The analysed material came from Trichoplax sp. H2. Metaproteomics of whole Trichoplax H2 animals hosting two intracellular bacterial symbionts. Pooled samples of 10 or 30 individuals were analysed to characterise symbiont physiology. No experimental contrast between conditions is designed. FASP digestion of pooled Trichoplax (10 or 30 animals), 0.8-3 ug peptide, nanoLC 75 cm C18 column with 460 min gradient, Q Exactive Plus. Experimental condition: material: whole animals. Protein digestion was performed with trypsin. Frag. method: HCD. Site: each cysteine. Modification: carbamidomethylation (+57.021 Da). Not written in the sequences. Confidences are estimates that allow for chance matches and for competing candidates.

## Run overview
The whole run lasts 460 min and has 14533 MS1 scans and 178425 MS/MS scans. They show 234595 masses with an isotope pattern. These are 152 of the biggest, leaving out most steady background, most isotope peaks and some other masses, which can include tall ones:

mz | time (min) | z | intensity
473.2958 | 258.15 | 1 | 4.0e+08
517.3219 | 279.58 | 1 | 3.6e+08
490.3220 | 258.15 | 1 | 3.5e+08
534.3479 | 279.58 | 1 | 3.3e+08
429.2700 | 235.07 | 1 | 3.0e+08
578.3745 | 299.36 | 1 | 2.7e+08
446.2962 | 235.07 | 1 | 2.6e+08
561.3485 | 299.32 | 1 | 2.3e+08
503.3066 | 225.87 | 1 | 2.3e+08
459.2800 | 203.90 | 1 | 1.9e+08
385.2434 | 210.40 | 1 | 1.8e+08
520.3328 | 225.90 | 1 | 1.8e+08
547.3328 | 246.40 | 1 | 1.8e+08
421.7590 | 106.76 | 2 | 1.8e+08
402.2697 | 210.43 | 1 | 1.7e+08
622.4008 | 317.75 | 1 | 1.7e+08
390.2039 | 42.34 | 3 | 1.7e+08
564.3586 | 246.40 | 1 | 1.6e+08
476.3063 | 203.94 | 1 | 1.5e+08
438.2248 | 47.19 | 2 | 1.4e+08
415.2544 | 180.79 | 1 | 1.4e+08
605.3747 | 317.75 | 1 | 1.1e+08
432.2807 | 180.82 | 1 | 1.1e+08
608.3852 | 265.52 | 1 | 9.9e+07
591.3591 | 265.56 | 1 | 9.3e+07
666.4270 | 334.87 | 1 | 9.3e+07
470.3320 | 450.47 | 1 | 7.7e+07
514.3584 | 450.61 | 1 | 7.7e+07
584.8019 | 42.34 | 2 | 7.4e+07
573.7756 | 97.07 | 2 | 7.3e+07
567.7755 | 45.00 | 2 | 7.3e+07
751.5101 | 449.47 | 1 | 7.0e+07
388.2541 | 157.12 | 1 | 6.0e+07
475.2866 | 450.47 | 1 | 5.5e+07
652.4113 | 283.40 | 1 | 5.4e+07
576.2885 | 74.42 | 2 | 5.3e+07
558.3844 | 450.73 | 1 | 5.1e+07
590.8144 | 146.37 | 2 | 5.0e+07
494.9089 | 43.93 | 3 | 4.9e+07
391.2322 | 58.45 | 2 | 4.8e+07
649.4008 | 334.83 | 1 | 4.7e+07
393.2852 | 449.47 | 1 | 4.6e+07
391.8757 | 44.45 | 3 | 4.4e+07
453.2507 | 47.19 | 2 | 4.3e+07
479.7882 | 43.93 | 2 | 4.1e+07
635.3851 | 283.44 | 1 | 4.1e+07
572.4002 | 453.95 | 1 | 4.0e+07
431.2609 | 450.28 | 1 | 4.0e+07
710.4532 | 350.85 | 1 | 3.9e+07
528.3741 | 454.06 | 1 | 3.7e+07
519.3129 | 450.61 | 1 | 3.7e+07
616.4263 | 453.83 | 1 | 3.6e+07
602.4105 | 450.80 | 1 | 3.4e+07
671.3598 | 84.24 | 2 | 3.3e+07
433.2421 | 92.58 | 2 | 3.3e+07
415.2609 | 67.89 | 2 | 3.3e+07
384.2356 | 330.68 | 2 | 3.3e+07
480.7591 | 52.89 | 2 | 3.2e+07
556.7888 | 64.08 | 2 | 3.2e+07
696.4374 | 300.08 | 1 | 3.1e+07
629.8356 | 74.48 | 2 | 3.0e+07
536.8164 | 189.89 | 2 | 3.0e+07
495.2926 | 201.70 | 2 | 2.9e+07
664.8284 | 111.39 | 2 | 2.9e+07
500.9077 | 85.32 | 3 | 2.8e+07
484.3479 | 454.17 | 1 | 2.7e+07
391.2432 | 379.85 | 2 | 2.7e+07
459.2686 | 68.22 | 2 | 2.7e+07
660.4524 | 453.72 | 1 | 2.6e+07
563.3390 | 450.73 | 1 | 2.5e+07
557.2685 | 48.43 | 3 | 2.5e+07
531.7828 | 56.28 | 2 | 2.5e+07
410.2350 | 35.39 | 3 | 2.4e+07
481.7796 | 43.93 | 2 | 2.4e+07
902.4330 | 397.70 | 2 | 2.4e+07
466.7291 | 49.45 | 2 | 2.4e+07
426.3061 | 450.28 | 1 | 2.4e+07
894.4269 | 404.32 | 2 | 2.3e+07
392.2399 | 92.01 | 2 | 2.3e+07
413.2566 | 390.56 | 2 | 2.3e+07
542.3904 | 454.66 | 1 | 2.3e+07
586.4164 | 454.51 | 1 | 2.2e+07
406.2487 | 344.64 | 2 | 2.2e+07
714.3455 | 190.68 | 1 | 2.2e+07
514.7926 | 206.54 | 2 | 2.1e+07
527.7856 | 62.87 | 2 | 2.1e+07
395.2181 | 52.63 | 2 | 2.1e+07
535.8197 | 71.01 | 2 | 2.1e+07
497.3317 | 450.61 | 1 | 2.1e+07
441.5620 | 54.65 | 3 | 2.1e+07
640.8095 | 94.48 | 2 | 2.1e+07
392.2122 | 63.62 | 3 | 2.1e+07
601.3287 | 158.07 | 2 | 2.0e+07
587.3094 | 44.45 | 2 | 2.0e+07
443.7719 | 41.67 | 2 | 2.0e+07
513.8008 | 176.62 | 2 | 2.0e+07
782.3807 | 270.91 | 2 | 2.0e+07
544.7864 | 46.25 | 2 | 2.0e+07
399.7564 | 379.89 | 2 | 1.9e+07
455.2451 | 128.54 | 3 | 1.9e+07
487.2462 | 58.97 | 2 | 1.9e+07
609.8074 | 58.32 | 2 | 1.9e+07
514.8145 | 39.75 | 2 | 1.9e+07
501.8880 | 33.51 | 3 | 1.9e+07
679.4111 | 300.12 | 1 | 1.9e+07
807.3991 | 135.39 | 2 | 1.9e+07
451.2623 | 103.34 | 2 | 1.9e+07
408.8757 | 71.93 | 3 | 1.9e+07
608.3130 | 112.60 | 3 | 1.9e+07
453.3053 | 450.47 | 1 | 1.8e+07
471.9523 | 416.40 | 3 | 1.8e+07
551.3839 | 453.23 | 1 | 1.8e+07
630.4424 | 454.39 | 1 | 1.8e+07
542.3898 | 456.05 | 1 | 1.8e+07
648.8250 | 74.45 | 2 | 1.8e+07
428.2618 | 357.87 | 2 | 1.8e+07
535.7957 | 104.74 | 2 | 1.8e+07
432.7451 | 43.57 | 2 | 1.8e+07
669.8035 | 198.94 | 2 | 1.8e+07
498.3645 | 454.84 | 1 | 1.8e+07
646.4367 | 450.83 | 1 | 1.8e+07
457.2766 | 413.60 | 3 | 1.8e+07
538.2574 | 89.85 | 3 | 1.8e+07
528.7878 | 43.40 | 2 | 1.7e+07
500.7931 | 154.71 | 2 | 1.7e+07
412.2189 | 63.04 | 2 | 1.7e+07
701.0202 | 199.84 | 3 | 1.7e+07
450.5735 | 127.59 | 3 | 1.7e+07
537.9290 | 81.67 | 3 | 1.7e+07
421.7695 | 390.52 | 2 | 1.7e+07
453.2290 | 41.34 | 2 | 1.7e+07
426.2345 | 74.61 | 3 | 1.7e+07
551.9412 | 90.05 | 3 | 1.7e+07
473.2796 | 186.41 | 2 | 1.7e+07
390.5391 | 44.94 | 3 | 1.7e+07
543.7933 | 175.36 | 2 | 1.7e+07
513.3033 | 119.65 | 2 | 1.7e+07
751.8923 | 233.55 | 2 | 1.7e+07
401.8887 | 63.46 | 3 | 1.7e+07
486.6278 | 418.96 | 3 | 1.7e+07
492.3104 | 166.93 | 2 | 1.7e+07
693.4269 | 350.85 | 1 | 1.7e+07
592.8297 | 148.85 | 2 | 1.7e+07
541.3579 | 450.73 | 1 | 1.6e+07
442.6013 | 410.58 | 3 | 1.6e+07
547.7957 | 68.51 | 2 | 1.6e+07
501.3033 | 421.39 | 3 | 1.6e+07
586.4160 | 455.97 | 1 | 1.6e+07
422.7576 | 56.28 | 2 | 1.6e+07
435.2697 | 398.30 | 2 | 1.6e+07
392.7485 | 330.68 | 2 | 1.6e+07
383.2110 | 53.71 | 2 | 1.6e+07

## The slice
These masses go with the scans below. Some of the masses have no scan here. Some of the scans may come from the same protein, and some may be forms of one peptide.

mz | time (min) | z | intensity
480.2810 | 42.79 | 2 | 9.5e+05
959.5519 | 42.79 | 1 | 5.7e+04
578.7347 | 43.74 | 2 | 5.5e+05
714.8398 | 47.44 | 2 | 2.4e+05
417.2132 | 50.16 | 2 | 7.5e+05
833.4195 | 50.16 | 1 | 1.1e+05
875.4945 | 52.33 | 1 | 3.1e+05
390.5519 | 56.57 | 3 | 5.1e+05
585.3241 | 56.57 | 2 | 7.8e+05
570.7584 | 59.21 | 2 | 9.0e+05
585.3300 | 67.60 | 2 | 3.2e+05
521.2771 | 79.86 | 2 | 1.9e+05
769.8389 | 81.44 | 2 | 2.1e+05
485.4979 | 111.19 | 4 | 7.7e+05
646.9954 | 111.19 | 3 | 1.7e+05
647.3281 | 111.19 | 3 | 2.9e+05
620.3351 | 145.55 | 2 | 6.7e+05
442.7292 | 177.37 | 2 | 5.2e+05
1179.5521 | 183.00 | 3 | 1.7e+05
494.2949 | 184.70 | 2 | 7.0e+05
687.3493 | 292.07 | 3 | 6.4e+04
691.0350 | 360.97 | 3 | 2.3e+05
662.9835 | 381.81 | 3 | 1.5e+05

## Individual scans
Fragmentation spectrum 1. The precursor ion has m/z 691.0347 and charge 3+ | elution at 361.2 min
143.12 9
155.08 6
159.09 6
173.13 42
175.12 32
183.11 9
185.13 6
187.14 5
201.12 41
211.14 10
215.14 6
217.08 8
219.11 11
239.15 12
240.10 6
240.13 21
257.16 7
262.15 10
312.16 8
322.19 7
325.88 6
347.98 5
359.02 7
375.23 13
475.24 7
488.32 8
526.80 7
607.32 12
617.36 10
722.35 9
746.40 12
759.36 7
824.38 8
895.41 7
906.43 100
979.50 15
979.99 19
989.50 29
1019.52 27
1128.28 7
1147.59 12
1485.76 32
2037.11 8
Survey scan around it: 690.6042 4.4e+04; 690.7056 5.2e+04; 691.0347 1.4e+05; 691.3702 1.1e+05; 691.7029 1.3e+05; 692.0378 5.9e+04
Proposed sequence: ISEQKPLQQICEELLSR (confidence 0.99)
From: protein-serine/threonine phosphatase (TRIADDRAFT_25999, B3RXN7, Trichoplax adhaerens)
Peak identities:
906.43  y7
173.13  a2
201.12  b2
175.12  y1
1485.76  y12
1019.52  y8
979.50  y16²⁺
375.23  y3
746.40  y6
1147.59  y9
617.36  y5
262.15  y2
211.14  internal PL
183.11  b2-H2O
312.16  b3-H2O
488.32  y4
217.08  internal SE
526.80  b9²⁺
257.16  internal QK

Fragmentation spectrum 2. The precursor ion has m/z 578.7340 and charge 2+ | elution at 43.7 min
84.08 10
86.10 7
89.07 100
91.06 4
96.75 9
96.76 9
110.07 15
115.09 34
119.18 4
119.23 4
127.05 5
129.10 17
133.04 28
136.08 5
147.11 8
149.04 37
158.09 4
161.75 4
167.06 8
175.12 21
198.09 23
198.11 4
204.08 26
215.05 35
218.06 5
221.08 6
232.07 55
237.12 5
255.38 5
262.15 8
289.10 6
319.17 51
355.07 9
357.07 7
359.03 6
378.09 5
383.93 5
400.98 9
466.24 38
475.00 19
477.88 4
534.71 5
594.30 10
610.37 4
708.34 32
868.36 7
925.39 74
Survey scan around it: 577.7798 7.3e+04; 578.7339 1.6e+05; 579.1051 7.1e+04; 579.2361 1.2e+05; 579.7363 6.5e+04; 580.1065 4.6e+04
Proposed sequence: not identified

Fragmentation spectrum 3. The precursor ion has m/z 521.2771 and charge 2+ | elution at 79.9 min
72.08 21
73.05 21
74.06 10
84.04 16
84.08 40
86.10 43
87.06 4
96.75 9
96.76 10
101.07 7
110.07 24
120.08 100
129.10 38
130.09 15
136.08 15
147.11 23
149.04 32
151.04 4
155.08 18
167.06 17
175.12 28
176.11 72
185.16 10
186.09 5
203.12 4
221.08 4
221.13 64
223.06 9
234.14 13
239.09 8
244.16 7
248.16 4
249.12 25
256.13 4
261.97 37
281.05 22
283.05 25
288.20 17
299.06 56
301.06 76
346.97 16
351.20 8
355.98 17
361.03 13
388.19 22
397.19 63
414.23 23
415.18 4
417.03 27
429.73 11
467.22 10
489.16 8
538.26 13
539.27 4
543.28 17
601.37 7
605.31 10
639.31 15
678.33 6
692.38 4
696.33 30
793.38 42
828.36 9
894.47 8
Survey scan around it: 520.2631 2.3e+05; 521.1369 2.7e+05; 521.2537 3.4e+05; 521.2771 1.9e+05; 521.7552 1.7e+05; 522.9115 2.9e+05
Proposed sequence: FTTTETITK (confidence 0.99)
From: Uncharacterized protein (TRIADDRAFT_62000, B3SCK0, Trichoplax adhaerens)
Peak identities:
120.08  immonium F
221.13  a2
86.10  immonium L/I
84.08  immonium K-NH3
129.10  y1-H2O
249.12  b2
147.11  y1
84.04  immonium E-H2O
130.09  y1-NH3
74.06  immonium T
894.47  y8
248.16  y2
692.38  y6
Further peaks fit a co-eluting peptide: FTPGTAYER/2 at m/z 521.25, with y1 175.12, y3 467.22, y4 538.26, y5 639.31, y6 696.33, y7 793.38

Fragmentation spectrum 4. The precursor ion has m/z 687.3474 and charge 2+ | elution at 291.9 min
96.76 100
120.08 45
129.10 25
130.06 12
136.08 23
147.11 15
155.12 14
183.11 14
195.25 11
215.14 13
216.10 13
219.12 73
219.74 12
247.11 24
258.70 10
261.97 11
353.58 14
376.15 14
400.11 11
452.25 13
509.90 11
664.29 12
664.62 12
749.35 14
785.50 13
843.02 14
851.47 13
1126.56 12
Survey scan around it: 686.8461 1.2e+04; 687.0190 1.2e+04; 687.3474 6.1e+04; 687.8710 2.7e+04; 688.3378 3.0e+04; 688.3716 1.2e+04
Proposed sequence: no peptide assigned

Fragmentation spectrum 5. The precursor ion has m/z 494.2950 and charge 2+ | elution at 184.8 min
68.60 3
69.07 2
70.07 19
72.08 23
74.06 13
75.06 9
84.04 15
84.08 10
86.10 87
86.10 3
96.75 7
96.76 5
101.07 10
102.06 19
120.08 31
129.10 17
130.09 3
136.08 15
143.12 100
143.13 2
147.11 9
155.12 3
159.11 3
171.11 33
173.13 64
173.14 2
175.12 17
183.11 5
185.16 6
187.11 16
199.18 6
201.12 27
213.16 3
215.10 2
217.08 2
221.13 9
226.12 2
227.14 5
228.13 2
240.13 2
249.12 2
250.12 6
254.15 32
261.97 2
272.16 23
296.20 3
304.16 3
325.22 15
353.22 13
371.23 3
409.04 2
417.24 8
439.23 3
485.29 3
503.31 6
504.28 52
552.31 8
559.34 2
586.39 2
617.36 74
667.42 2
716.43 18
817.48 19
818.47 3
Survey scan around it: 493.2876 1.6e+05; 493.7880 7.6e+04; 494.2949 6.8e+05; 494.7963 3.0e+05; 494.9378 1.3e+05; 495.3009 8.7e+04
Proposed sequence: GITVLSLER (confidence 0.99)
From: Choline/carnitine acyltransferase domain-containing protein (TRIADDRAFT_33379, B3SCI6, Trichoplax adhaerens)
Peak identities:
143.12  a2
86.10  immonium L/I
617.36  y5
173.13  internal TV-CO
504.28  y4
171.11  b2
254.15  b3-H2O
201.12  internal TV
272.16  b3
72.08  immonium V
817.48  y7
102.06  immonium E
716.43  y6
175.12  y1
84.04  immonium E-H2O
353.22  b4-H2O
74.06  immonium T
417.24  y3
185.16  internal VL-CO
183.11  internal TV-H2O
304.16  y2
213.16  internal VL
485.29  p-H2O²⁺
371.23  b4

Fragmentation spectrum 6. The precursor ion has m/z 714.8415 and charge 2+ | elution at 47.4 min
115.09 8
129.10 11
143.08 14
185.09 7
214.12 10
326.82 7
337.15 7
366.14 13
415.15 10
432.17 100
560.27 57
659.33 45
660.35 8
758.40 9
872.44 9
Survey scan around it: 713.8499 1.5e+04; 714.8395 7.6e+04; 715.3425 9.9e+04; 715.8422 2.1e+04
Proposed sequence: AANGNENVVKPSDN (confidence 0.90)
From: protein-serine/threonine phosphatase (TRIADDRAFT_25999, B3RXN7, Trichoplax adhaerens)
Peak identities:
432.17  y4
560.27  y5
659.33  y6
143.08  b2
214.12  internal NV
415.15  y4-NH3
758.40  y7
872.44  y8
115.09  a2
185.09  internal PS

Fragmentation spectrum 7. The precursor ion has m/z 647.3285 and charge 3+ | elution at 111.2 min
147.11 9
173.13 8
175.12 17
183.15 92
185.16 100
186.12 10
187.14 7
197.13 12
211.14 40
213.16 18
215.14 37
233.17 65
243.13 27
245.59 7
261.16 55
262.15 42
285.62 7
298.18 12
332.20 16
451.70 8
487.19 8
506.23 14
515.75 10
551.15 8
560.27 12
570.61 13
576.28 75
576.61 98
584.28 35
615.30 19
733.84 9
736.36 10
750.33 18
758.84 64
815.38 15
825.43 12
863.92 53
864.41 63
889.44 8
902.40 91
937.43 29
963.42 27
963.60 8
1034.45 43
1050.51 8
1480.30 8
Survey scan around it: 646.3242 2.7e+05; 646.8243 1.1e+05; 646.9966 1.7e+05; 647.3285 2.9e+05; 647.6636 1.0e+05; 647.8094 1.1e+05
Proposed sequence: LVPLSFDHKPNNEGESR isolated at M+1 (confidence 0.99)
From: protein-serine/threonine phosphatase (TRIADDRAFT_25999, B3RXN7, Trichoplax adhaerens)
Peak identities:
185.16  a2
576.61  y15³⁺ 13C
902.40  y8
576.28  y15³⁺
758.84  y13²⁺
863.92  y15²⁺
262.15  y2
584.28  y10²⁺
750.33  y13-NH3²⁺
213.16  b2
175.12  y1
815.38  y14²⁺
298.18  internal PLS
560.27  internal PLSFD
515.75  y9²⁺
487.19  internal SFDH
451.70  y8²⁺

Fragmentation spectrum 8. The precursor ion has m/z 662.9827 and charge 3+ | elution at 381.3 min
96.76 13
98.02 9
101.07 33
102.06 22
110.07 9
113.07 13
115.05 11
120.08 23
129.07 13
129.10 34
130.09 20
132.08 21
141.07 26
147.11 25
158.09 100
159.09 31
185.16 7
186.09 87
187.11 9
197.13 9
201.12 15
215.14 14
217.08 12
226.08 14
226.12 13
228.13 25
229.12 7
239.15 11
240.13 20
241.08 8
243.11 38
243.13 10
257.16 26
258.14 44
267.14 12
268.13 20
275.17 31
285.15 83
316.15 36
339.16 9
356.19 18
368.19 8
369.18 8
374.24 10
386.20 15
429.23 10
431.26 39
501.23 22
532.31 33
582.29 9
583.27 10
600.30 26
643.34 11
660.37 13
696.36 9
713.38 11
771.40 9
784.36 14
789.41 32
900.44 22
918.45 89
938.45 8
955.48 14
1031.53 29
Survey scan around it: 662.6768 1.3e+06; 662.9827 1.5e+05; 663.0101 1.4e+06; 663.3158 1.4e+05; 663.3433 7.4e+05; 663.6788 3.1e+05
Proposed sequence: HGIDVFDWQNLGDDISR (confidence 0.60); else none of these (confidence 0.40)
From: Choline/carnitine acyltransferase domain-containing protein (TRIADDRAFT_33379, B3SCI6, Trichoplax adhaerens), if the peptide is right
Peak identities:
158.09  y1-NH3
101.07  immonium Q
159.09  immonium W
120.08  immonium F
784.36  b7
110.07  immonium H
Further peaks fit a co-eluting peptide: NAVTDVLNQIEEQTGVQK/3 at m/z 662.68, with y1 147.11, b2 186.09, y2 275.17, b3 285.15, y3 374.24, b4 386.20, y4 431.26, b5 501.23, y5 532.31, b6 600.30, y6 660.37, b7 713.38, y7 789.41, y8 918.45, b9 955.48

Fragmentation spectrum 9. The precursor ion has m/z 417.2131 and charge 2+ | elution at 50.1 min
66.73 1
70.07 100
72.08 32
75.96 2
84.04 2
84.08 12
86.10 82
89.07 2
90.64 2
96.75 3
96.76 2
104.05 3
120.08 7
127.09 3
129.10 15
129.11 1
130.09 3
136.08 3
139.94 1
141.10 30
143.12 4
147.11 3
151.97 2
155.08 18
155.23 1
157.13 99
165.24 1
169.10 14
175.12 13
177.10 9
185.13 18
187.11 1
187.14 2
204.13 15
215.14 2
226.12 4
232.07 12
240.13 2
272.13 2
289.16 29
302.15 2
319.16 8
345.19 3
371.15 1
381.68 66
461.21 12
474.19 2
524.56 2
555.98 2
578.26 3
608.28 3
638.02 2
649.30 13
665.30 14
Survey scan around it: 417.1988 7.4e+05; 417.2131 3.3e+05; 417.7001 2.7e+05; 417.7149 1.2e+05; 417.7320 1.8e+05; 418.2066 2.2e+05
Proposed sequence: AIACVDGK (confidence 0.98)
From: protein-serine/threonine phosphatase (TRIADDRAFT_25999, B3RXN7, Trichoplax adhaerens)
Peak identities:
157.13  a2
86.10  immonium L/I
72.08  immonium V
185.13  b2
204.13  y2
129.10  y1-H2O
649.30  y6
84.08  immonium K-NH3
232.07  internal AC
319.16  y3
147.11  y1
578.26  y5
130.09  y1-NH3
187.11  y2-NH3
Further peaks fit a co-eluting peptide: APGFGDNR/2 at m/z 417.20, with b2 169.10, y1 175.12, b3 226.12, y2 289.16, y4 461.21, y5 608.28, y6 665.30

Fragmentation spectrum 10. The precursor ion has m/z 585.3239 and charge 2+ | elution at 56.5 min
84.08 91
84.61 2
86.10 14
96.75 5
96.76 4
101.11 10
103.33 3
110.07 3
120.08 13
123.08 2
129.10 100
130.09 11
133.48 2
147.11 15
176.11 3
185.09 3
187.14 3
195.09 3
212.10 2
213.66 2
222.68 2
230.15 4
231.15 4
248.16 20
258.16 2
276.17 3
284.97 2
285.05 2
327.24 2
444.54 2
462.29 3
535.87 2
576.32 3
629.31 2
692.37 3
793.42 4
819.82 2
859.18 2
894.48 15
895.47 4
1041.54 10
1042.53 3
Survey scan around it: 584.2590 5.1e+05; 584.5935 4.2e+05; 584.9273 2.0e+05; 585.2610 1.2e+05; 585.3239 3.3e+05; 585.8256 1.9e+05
Relative to scan 3, this peptide measures about 128.09 Da heavier. Recurring here: scan 3's y1, y2, y6 and y8.
Proposed sequence: KFTTTETITK (confidence 0.99)
From: Uncharacterized protein (TRIADDRAFT_62000, B3SCK0, Trichoplax adhaerens)
Peak identities:
129.10  y1-H2O
84.08  immonium K-NH3
248.16  y2
894.48  y8
147.11  y1
86.10  immonium L/I
120.08  immonium F
130.09  y1-NH3
101.11  a1
1041.54  y9
793.42  y7
230.15  y2-H2O
276.17  b2
576.32  p-H2O²⁺
462.29  y4
692.37  y6
258.16  b2-H2O

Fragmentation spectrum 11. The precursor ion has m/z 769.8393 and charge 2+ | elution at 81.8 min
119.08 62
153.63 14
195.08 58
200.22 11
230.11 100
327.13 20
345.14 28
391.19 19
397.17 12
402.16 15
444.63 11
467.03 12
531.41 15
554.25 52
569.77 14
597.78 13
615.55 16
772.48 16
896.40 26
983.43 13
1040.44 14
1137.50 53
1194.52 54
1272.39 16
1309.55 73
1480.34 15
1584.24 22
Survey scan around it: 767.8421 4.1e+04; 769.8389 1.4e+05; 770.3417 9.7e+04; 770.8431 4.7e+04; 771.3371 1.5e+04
Proposed sequence: TQDGPGSDNIYSER (confidence 0.99)
From: Uncharacterized protein (TRIADDRAFT_62000, B3SCK0, Trichoplax adhaerens)
Peak identities:
230.11  b2
1309.55  y12
1194.52  y11
1137.50  y10
554.25  y4
345.14  b3
896.40  y7
327.13  b3-H2O
391.19  y3
402.16  b4
1040.44  y9
983.43  y8
597.78  y11²⁺

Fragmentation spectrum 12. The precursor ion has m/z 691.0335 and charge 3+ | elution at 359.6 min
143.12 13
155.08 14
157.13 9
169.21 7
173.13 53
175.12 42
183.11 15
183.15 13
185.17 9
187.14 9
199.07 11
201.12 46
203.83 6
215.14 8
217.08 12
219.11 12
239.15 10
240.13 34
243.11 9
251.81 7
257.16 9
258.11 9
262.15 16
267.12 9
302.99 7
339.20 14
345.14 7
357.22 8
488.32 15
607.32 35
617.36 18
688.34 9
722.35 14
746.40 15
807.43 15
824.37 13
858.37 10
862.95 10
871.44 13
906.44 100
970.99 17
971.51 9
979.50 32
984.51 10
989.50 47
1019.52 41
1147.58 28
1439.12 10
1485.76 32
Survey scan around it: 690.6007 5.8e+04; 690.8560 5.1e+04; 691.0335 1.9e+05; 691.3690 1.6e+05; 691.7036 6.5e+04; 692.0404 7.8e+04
The same precursor as scan 1, but 2 min earlier. Shared peaks include that scan's y4, y5, y6, y7, y8, y9, y12 and y16²⁺.
Proposed sequence: ISEQKPLQQICEELLSR (confidence 0.99)
From: protein-serine/threonine phosphatase (TRIADDRAFT_25999, B3RXN7, Trichoplax adhaerens)
Peak identities:
906.44  y7
173.13  a2
201.12  b2
175.12  y1
1019.52  y8
1485.76  y12
979.50  y16²⁺
1147.58  y9
617.36  y5
970.99  y16-NH3²⁺
262.15  y2
488.32  y4
183.11  b2-H2O
746.40  y6
807.43  y13²⁺
339.20  internal PLQ
217.08  internal SE
199.07  internal SE-H2O
862.95  y14-NH3²⁺
257.16  internal QK
258.11  internal EQ

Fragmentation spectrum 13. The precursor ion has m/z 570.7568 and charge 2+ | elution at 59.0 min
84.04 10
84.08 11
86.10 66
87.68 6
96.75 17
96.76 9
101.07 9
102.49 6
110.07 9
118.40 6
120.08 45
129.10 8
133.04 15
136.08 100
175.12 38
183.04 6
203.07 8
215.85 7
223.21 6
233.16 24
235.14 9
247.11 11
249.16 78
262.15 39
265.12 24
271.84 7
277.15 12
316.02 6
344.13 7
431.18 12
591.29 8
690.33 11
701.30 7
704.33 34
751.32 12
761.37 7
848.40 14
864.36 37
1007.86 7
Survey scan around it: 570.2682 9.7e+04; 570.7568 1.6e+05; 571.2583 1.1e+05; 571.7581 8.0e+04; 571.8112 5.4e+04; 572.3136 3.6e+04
Proposed sequence: LYCGNVGDSR (confidence 0.90)
From: protein-serine/threonine phosphatase (TRIADDRAFT_25999, B3RXN7, Trichoplax adhaerens)
Peak identities:
136.08  immonium Y
249.16  a2
86.10  immonium L/I
262.15  y2
175.12  y1
864.36  y8
704.33  y7
133.04  immonium C(cam)
277.15  b2
203.07  internal DS

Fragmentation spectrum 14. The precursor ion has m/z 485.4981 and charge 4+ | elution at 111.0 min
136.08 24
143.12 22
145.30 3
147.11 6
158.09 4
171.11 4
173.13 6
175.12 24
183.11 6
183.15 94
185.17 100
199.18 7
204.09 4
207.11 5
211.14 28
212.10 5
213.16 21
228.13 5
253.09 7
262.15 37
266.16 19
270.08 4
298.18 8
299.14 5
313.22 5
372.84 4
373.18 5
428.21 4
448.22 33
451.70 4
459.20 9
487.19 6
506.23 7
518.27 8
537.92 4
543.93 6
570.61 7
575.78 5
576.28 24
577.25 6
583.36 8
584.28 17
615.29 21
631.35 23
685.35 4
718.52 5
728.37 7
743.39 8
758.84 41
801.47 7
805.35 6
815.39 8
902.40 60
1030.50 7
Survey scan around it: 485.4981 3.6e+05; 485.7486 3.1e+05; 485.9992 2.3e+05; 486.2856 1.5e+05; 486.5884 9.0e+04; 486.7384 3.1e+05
Proposed sequence: LVPLSFDHKPNNEGESR (confidence 0.99)
From: protein-serine/threonine phosphatase (TRIADDRAFT_25999, B3RXN7, Trichoplax adhaerens)
Peak identities:
185.17  a2
183.15  internal PL-CO
902.40  y8
758.84  y13²⁺
262.15  y2
448.22  y4
211.14  internal PL
175.12  y1
576.28  y15³⁺
213.16  b2
266.16  internal HK
584.28  y10²⁺
298.18  internal PLS
815.39  y14²⁺
1030.50  y9
253.09  internal DH
506.23  y13³⁺
543.93  y14³⁺
487.19  internal SFDH
805.35  y7
577.25  y5
212.10  internal PN
373.18  y3-H2O
451.70  y8²⁺
158.09  y1-NH3

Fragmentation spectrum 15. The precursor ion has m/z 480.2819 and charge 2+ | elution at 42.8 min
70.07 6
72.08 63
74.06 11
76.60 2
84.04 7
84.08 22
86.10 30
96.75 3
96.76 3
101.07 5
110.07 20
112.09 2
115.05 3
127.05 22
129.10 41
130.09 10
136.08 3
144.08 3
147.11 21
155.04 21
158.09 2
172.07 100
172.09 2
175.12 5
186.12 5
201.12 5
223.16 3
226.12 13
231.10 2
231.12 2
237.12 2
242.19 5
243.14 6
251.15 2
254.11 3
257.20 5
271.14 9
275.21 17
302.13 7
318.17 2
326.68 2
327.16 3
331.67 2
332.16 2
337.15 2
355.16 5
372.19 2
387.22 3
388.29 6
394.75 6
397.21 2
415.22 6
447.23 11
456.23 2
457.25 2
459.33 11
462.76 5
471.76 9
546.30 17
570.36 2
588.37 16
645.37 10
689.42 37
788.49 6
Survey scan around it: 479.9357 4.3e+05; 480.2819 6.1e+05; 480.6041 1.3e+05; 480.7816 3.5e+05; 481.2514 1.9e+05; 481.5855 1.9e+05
Proposed sequence: GNVTEAIKK (confidence 0.99)
From: protein-serine/threonine phosphatase (TRIADDRAFT_25999, B3RXN7, Trichoplax adhaerens)
Peak identities:
172.07  b2
72.08  immonium V
129.10  y1-H2O
689.42  y6
86.10  immonium L/I
84.08  immonium K-NH3
155.04  b2-NH3
147.11  y1
275.21  y2
588.37  y5
459.33  y4
74.06  immonium T
130.09  y1-NH3
471.76  p-NH3²⁺
271.14  b3
84.04  immonium E-H2O
302.13  internal TEA
788.49  y7
394.75  y7²⁺
415.22  internal TEAI
388.29  y3
243.14  a3
242.19  internal IK
355.16  b4-NH3
257.20  y2-H2O
201.12  internal VT
144.08  a2
254.11  b3-NH3
231.10  internal TE
372.19  b4
570.36  y5-H2O

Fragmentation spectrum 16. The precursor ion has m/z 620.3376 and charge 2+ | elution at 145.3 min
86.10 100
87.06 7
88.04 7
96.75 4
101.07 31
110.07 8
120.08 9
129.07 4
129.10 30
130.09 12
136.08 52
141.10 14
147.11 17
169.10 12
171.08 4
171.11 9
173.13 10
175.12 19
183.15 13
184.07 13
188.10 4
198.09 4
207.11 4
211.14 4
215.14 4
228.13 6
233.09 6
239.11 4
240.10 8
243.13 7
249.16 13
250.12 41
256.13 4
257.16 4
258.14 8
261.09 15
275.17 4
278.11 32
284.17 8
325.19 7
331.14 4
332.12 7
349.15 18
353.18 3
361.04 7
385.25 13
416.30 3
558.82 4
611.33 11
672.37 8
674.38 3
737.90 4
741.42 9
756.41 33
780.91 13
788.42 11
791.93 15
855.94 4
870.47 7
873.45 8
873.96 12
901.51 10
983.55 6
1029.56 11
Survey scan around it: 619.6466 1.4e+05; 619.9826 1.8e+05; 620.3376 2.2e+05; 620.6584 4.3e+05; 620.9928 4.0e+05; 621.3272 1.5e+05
Proposed sequence: QQLENIEPLR (confidence 0.99)
From: J domain-containing protein (TRIADDRAFT_32828, B3SBM6, Trichoplax adhaerens)
Peak identities:
86.10  immonium L/I
101.07  a1
175.12  y1
385.25  y3
611.33  p-H2O²⁺
741.42  y6
240.10  b2-NH3
870.47  y7
87.06  immonium N
983.55  y8
239.11  b2-H2O
353.18  b3-NH3
Further peaks fit a co-eluting peptide: NYAPASNLQLNEEIKR/3 at m/z 620.66, with b2 278.11, b3 349.15, y3 416.30, y5 674.38, y6 788.42, y7 901.51, y8 1029.56

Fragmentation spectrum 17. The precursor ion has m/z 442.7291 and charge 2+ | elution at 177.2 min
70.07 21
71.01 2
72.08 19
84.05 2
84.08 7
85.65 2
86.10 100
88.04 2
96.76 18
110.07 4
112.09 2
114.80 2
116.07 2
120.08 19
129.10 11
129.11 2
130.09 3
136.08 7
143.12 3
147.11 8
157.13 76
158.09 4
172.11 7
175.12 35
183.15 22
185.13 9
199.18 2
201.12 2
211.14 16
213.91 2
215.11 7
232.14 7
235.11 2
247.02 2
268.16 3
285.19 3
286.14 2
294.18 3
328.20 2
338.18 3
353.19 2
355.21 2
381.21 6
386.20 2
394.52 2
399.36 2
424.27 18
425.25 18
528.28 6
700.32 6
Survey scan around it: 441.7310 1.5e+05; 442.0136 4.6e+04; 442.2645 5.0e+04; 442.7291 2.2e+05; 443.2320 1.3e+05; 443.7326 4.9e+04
Proposed sequence: ALGDFSFK (confidence 0.98)
From: protein-serine/threonine phosphatase (TRIADDRAFT_25999, B3RXN7, Trichoplax adhaerens)
Peak identities:
86.10  immonium L/I
157.13  a2
120.08  immonium F
129.10  y1-H2O
185.13  b2
147.11  y1
84.08  immonium K-NH3
528.28  y4
700.32  y6
381.21  y3
130.09  y1-NH3
294.18  y2
235.11  internal FS
88.04  immonium D
286.14  internal LGD

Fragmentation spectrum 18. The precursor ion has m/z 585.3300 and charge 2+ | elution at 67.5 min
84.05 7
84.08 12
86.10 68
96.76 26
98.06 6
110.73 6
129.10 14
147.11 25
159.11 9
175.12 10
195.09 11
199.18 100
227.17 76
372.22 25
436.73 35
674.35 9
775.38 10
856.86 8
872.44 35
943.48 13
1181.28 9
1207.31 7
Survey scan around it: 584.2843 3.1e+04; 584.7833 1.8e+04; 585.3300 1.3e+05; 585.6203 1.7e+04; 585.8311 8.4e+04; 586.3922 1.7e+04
Proposed sequence: ILAPTSSQPQK (confidence 0.99)
From: ELYS beta-propeller domain-containing protein (TRIADDRAFT_57661, B3S026, Trichoplax adhaerens)
Peak identities:
199.18  a2
227.17  b2
86.10  immonium L/I
872.44  y8
436.73  y8²⁺
372.22  y3
147.11  y1
129.10  y1-H2O
943.48  y9
84.08  immonium K-NH3
775.38  y7
674.35  y6
84.05  immonium Q-NH3

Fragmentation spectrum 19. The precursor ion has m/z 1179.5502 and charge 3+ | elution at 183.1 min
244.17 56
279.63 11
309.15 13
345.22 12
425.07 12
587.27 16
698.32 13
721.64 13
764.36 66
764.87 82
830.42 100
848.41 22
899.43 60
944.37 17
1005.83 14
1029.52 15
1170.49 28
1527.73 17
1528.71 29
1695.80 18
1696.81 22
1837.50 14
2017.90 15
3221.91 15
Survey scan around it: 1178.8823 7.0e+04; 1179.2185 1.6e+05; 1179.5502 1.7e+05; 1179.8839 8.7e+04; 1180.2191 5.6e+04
Proposed sequence: NIPDDTEEQQPQTIETPAPASQDAQPESTATPK isolated at M+2 (confidence 0.60); else none of these (confidence 0.40)
From: Uncharacterized protein (TRIADDRAFT_62000, B3SCK0, Trichoplax adhaerens), if the peptide is right
Peak identities:
830.42  y8
764.87  y15²⁺ 13C
764.36  y15²⁺
244.17  y2
1170.49  b10
848.41  y17²⁺
1696.81  y17 13C
1695.80  y17
1527.73  y15
1029.52  y10
345.22  y3

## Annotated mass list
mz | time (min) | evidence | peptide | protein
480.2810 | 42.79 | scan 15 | GNVTEAIKK | protein-serine/threonine phosphatase (B3RXN7)
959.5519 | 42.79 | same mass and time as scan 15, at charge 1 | GNVTEAIKK | protein-serine/threonine phosphatase (B3RXN7)
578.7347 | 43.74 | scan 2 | unknown | -
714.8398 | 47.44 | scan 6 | AANGNENVVKPSDN | protein-serine/threonine phosphatase (B3RXN7)
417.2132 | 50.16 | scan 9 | AIACVDGK | protein-serine/threonine phosphatase (B3RXN7)
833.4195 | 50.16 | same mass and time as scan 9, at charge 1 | AIACVDGK | protein-serine/threonine phosphatase (B3RXN7)
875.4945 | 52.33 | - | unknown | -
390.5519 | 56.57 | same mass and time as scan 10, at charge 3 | KFTTTETITK | Uncharacterized protein (B3SCK0)
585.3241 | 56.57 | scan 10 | KFTTTETITK | Uncharacterized protein (B3SCK0)
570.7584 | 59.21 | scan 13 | LYCGNVGDSR | protein-serine/threonine phosphatase (B3RXN7)
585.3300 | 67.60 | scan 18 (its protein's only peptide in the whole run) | ILAPTSSQPQK | ELYS beta-propeller domain-containing protein (B3S026) (rests on one peptide)
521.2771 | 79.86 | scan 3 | FTTTETITK | Uncharacterized protein (B3SCK0)
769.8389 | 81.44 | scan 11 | TQDGPGSDNIYSER | Uncharacterized protein (B3SCK0)
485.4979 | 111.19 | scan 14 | LVPLSFDHKPNNEGESR | protein-serine/threonine phosphatase (B3RXN7)
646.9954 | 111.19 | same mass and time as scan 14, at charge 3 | LVPLSFDHKPNNEGESR | protein-serine/threonine phosphatase (B3RXN7)
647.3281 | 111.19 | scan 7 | LVPLSFDHKPNNEGESR isolated at M+1 | protein-serine/threonine phosphatase (B3RXN7)
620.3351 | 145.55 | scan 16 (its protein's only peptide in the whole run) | QQLENIEPLR | J domain-containing protein (B3SBM6) (rests on one peptide)
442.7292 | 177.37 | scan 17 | ALGDFSFK | protein-serine/threonine phosphatase (B3RXN7)
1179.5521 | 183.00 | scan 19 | NIPDDTEEQQPQTIETPAPASQDAQPESTATPK isolated at M+2 (uncertain) | Uncharacterized protein (B3SCK0), if the peptide is right
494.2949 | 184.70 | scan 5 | GITVLSLER | Choline/carnitine acyltransferase domain-containing protein (B3SCI6)
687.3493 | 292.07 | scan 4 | unknown | -
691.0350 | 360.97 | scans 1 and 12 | ISEQKPLQQICEELLSR | protein-serine/threonine phosphatase (B3RXN7)
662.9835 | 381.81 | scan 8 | HGIDVFDWQNLGDDISR (uncertain) | Choline/carnitine acyltransferase domain-containing protein (B3SCI6), if the peptide is right

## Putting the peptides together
- Scans 1, 6, 7, 9, 12, 13, 14, 15 and 17: 7 peptides of protein-serine/threonine phosphatase (TRIADDRAFT_25999, B3RXN7, Trichoplax adhaerens). These scans cover residues 86-94, 128-162, 185-192, 246-262 and 303-316 of its 316 residues.
- Scans 3, 10 and 11: 3 peptides of Uncharacterized protein (TRIADDRAFT_62000, B3SCK0, Trichoplax adhaerens). These scans cover residues 26-35 and 215-228 of its 327 residues. Scan 19 may belong here too.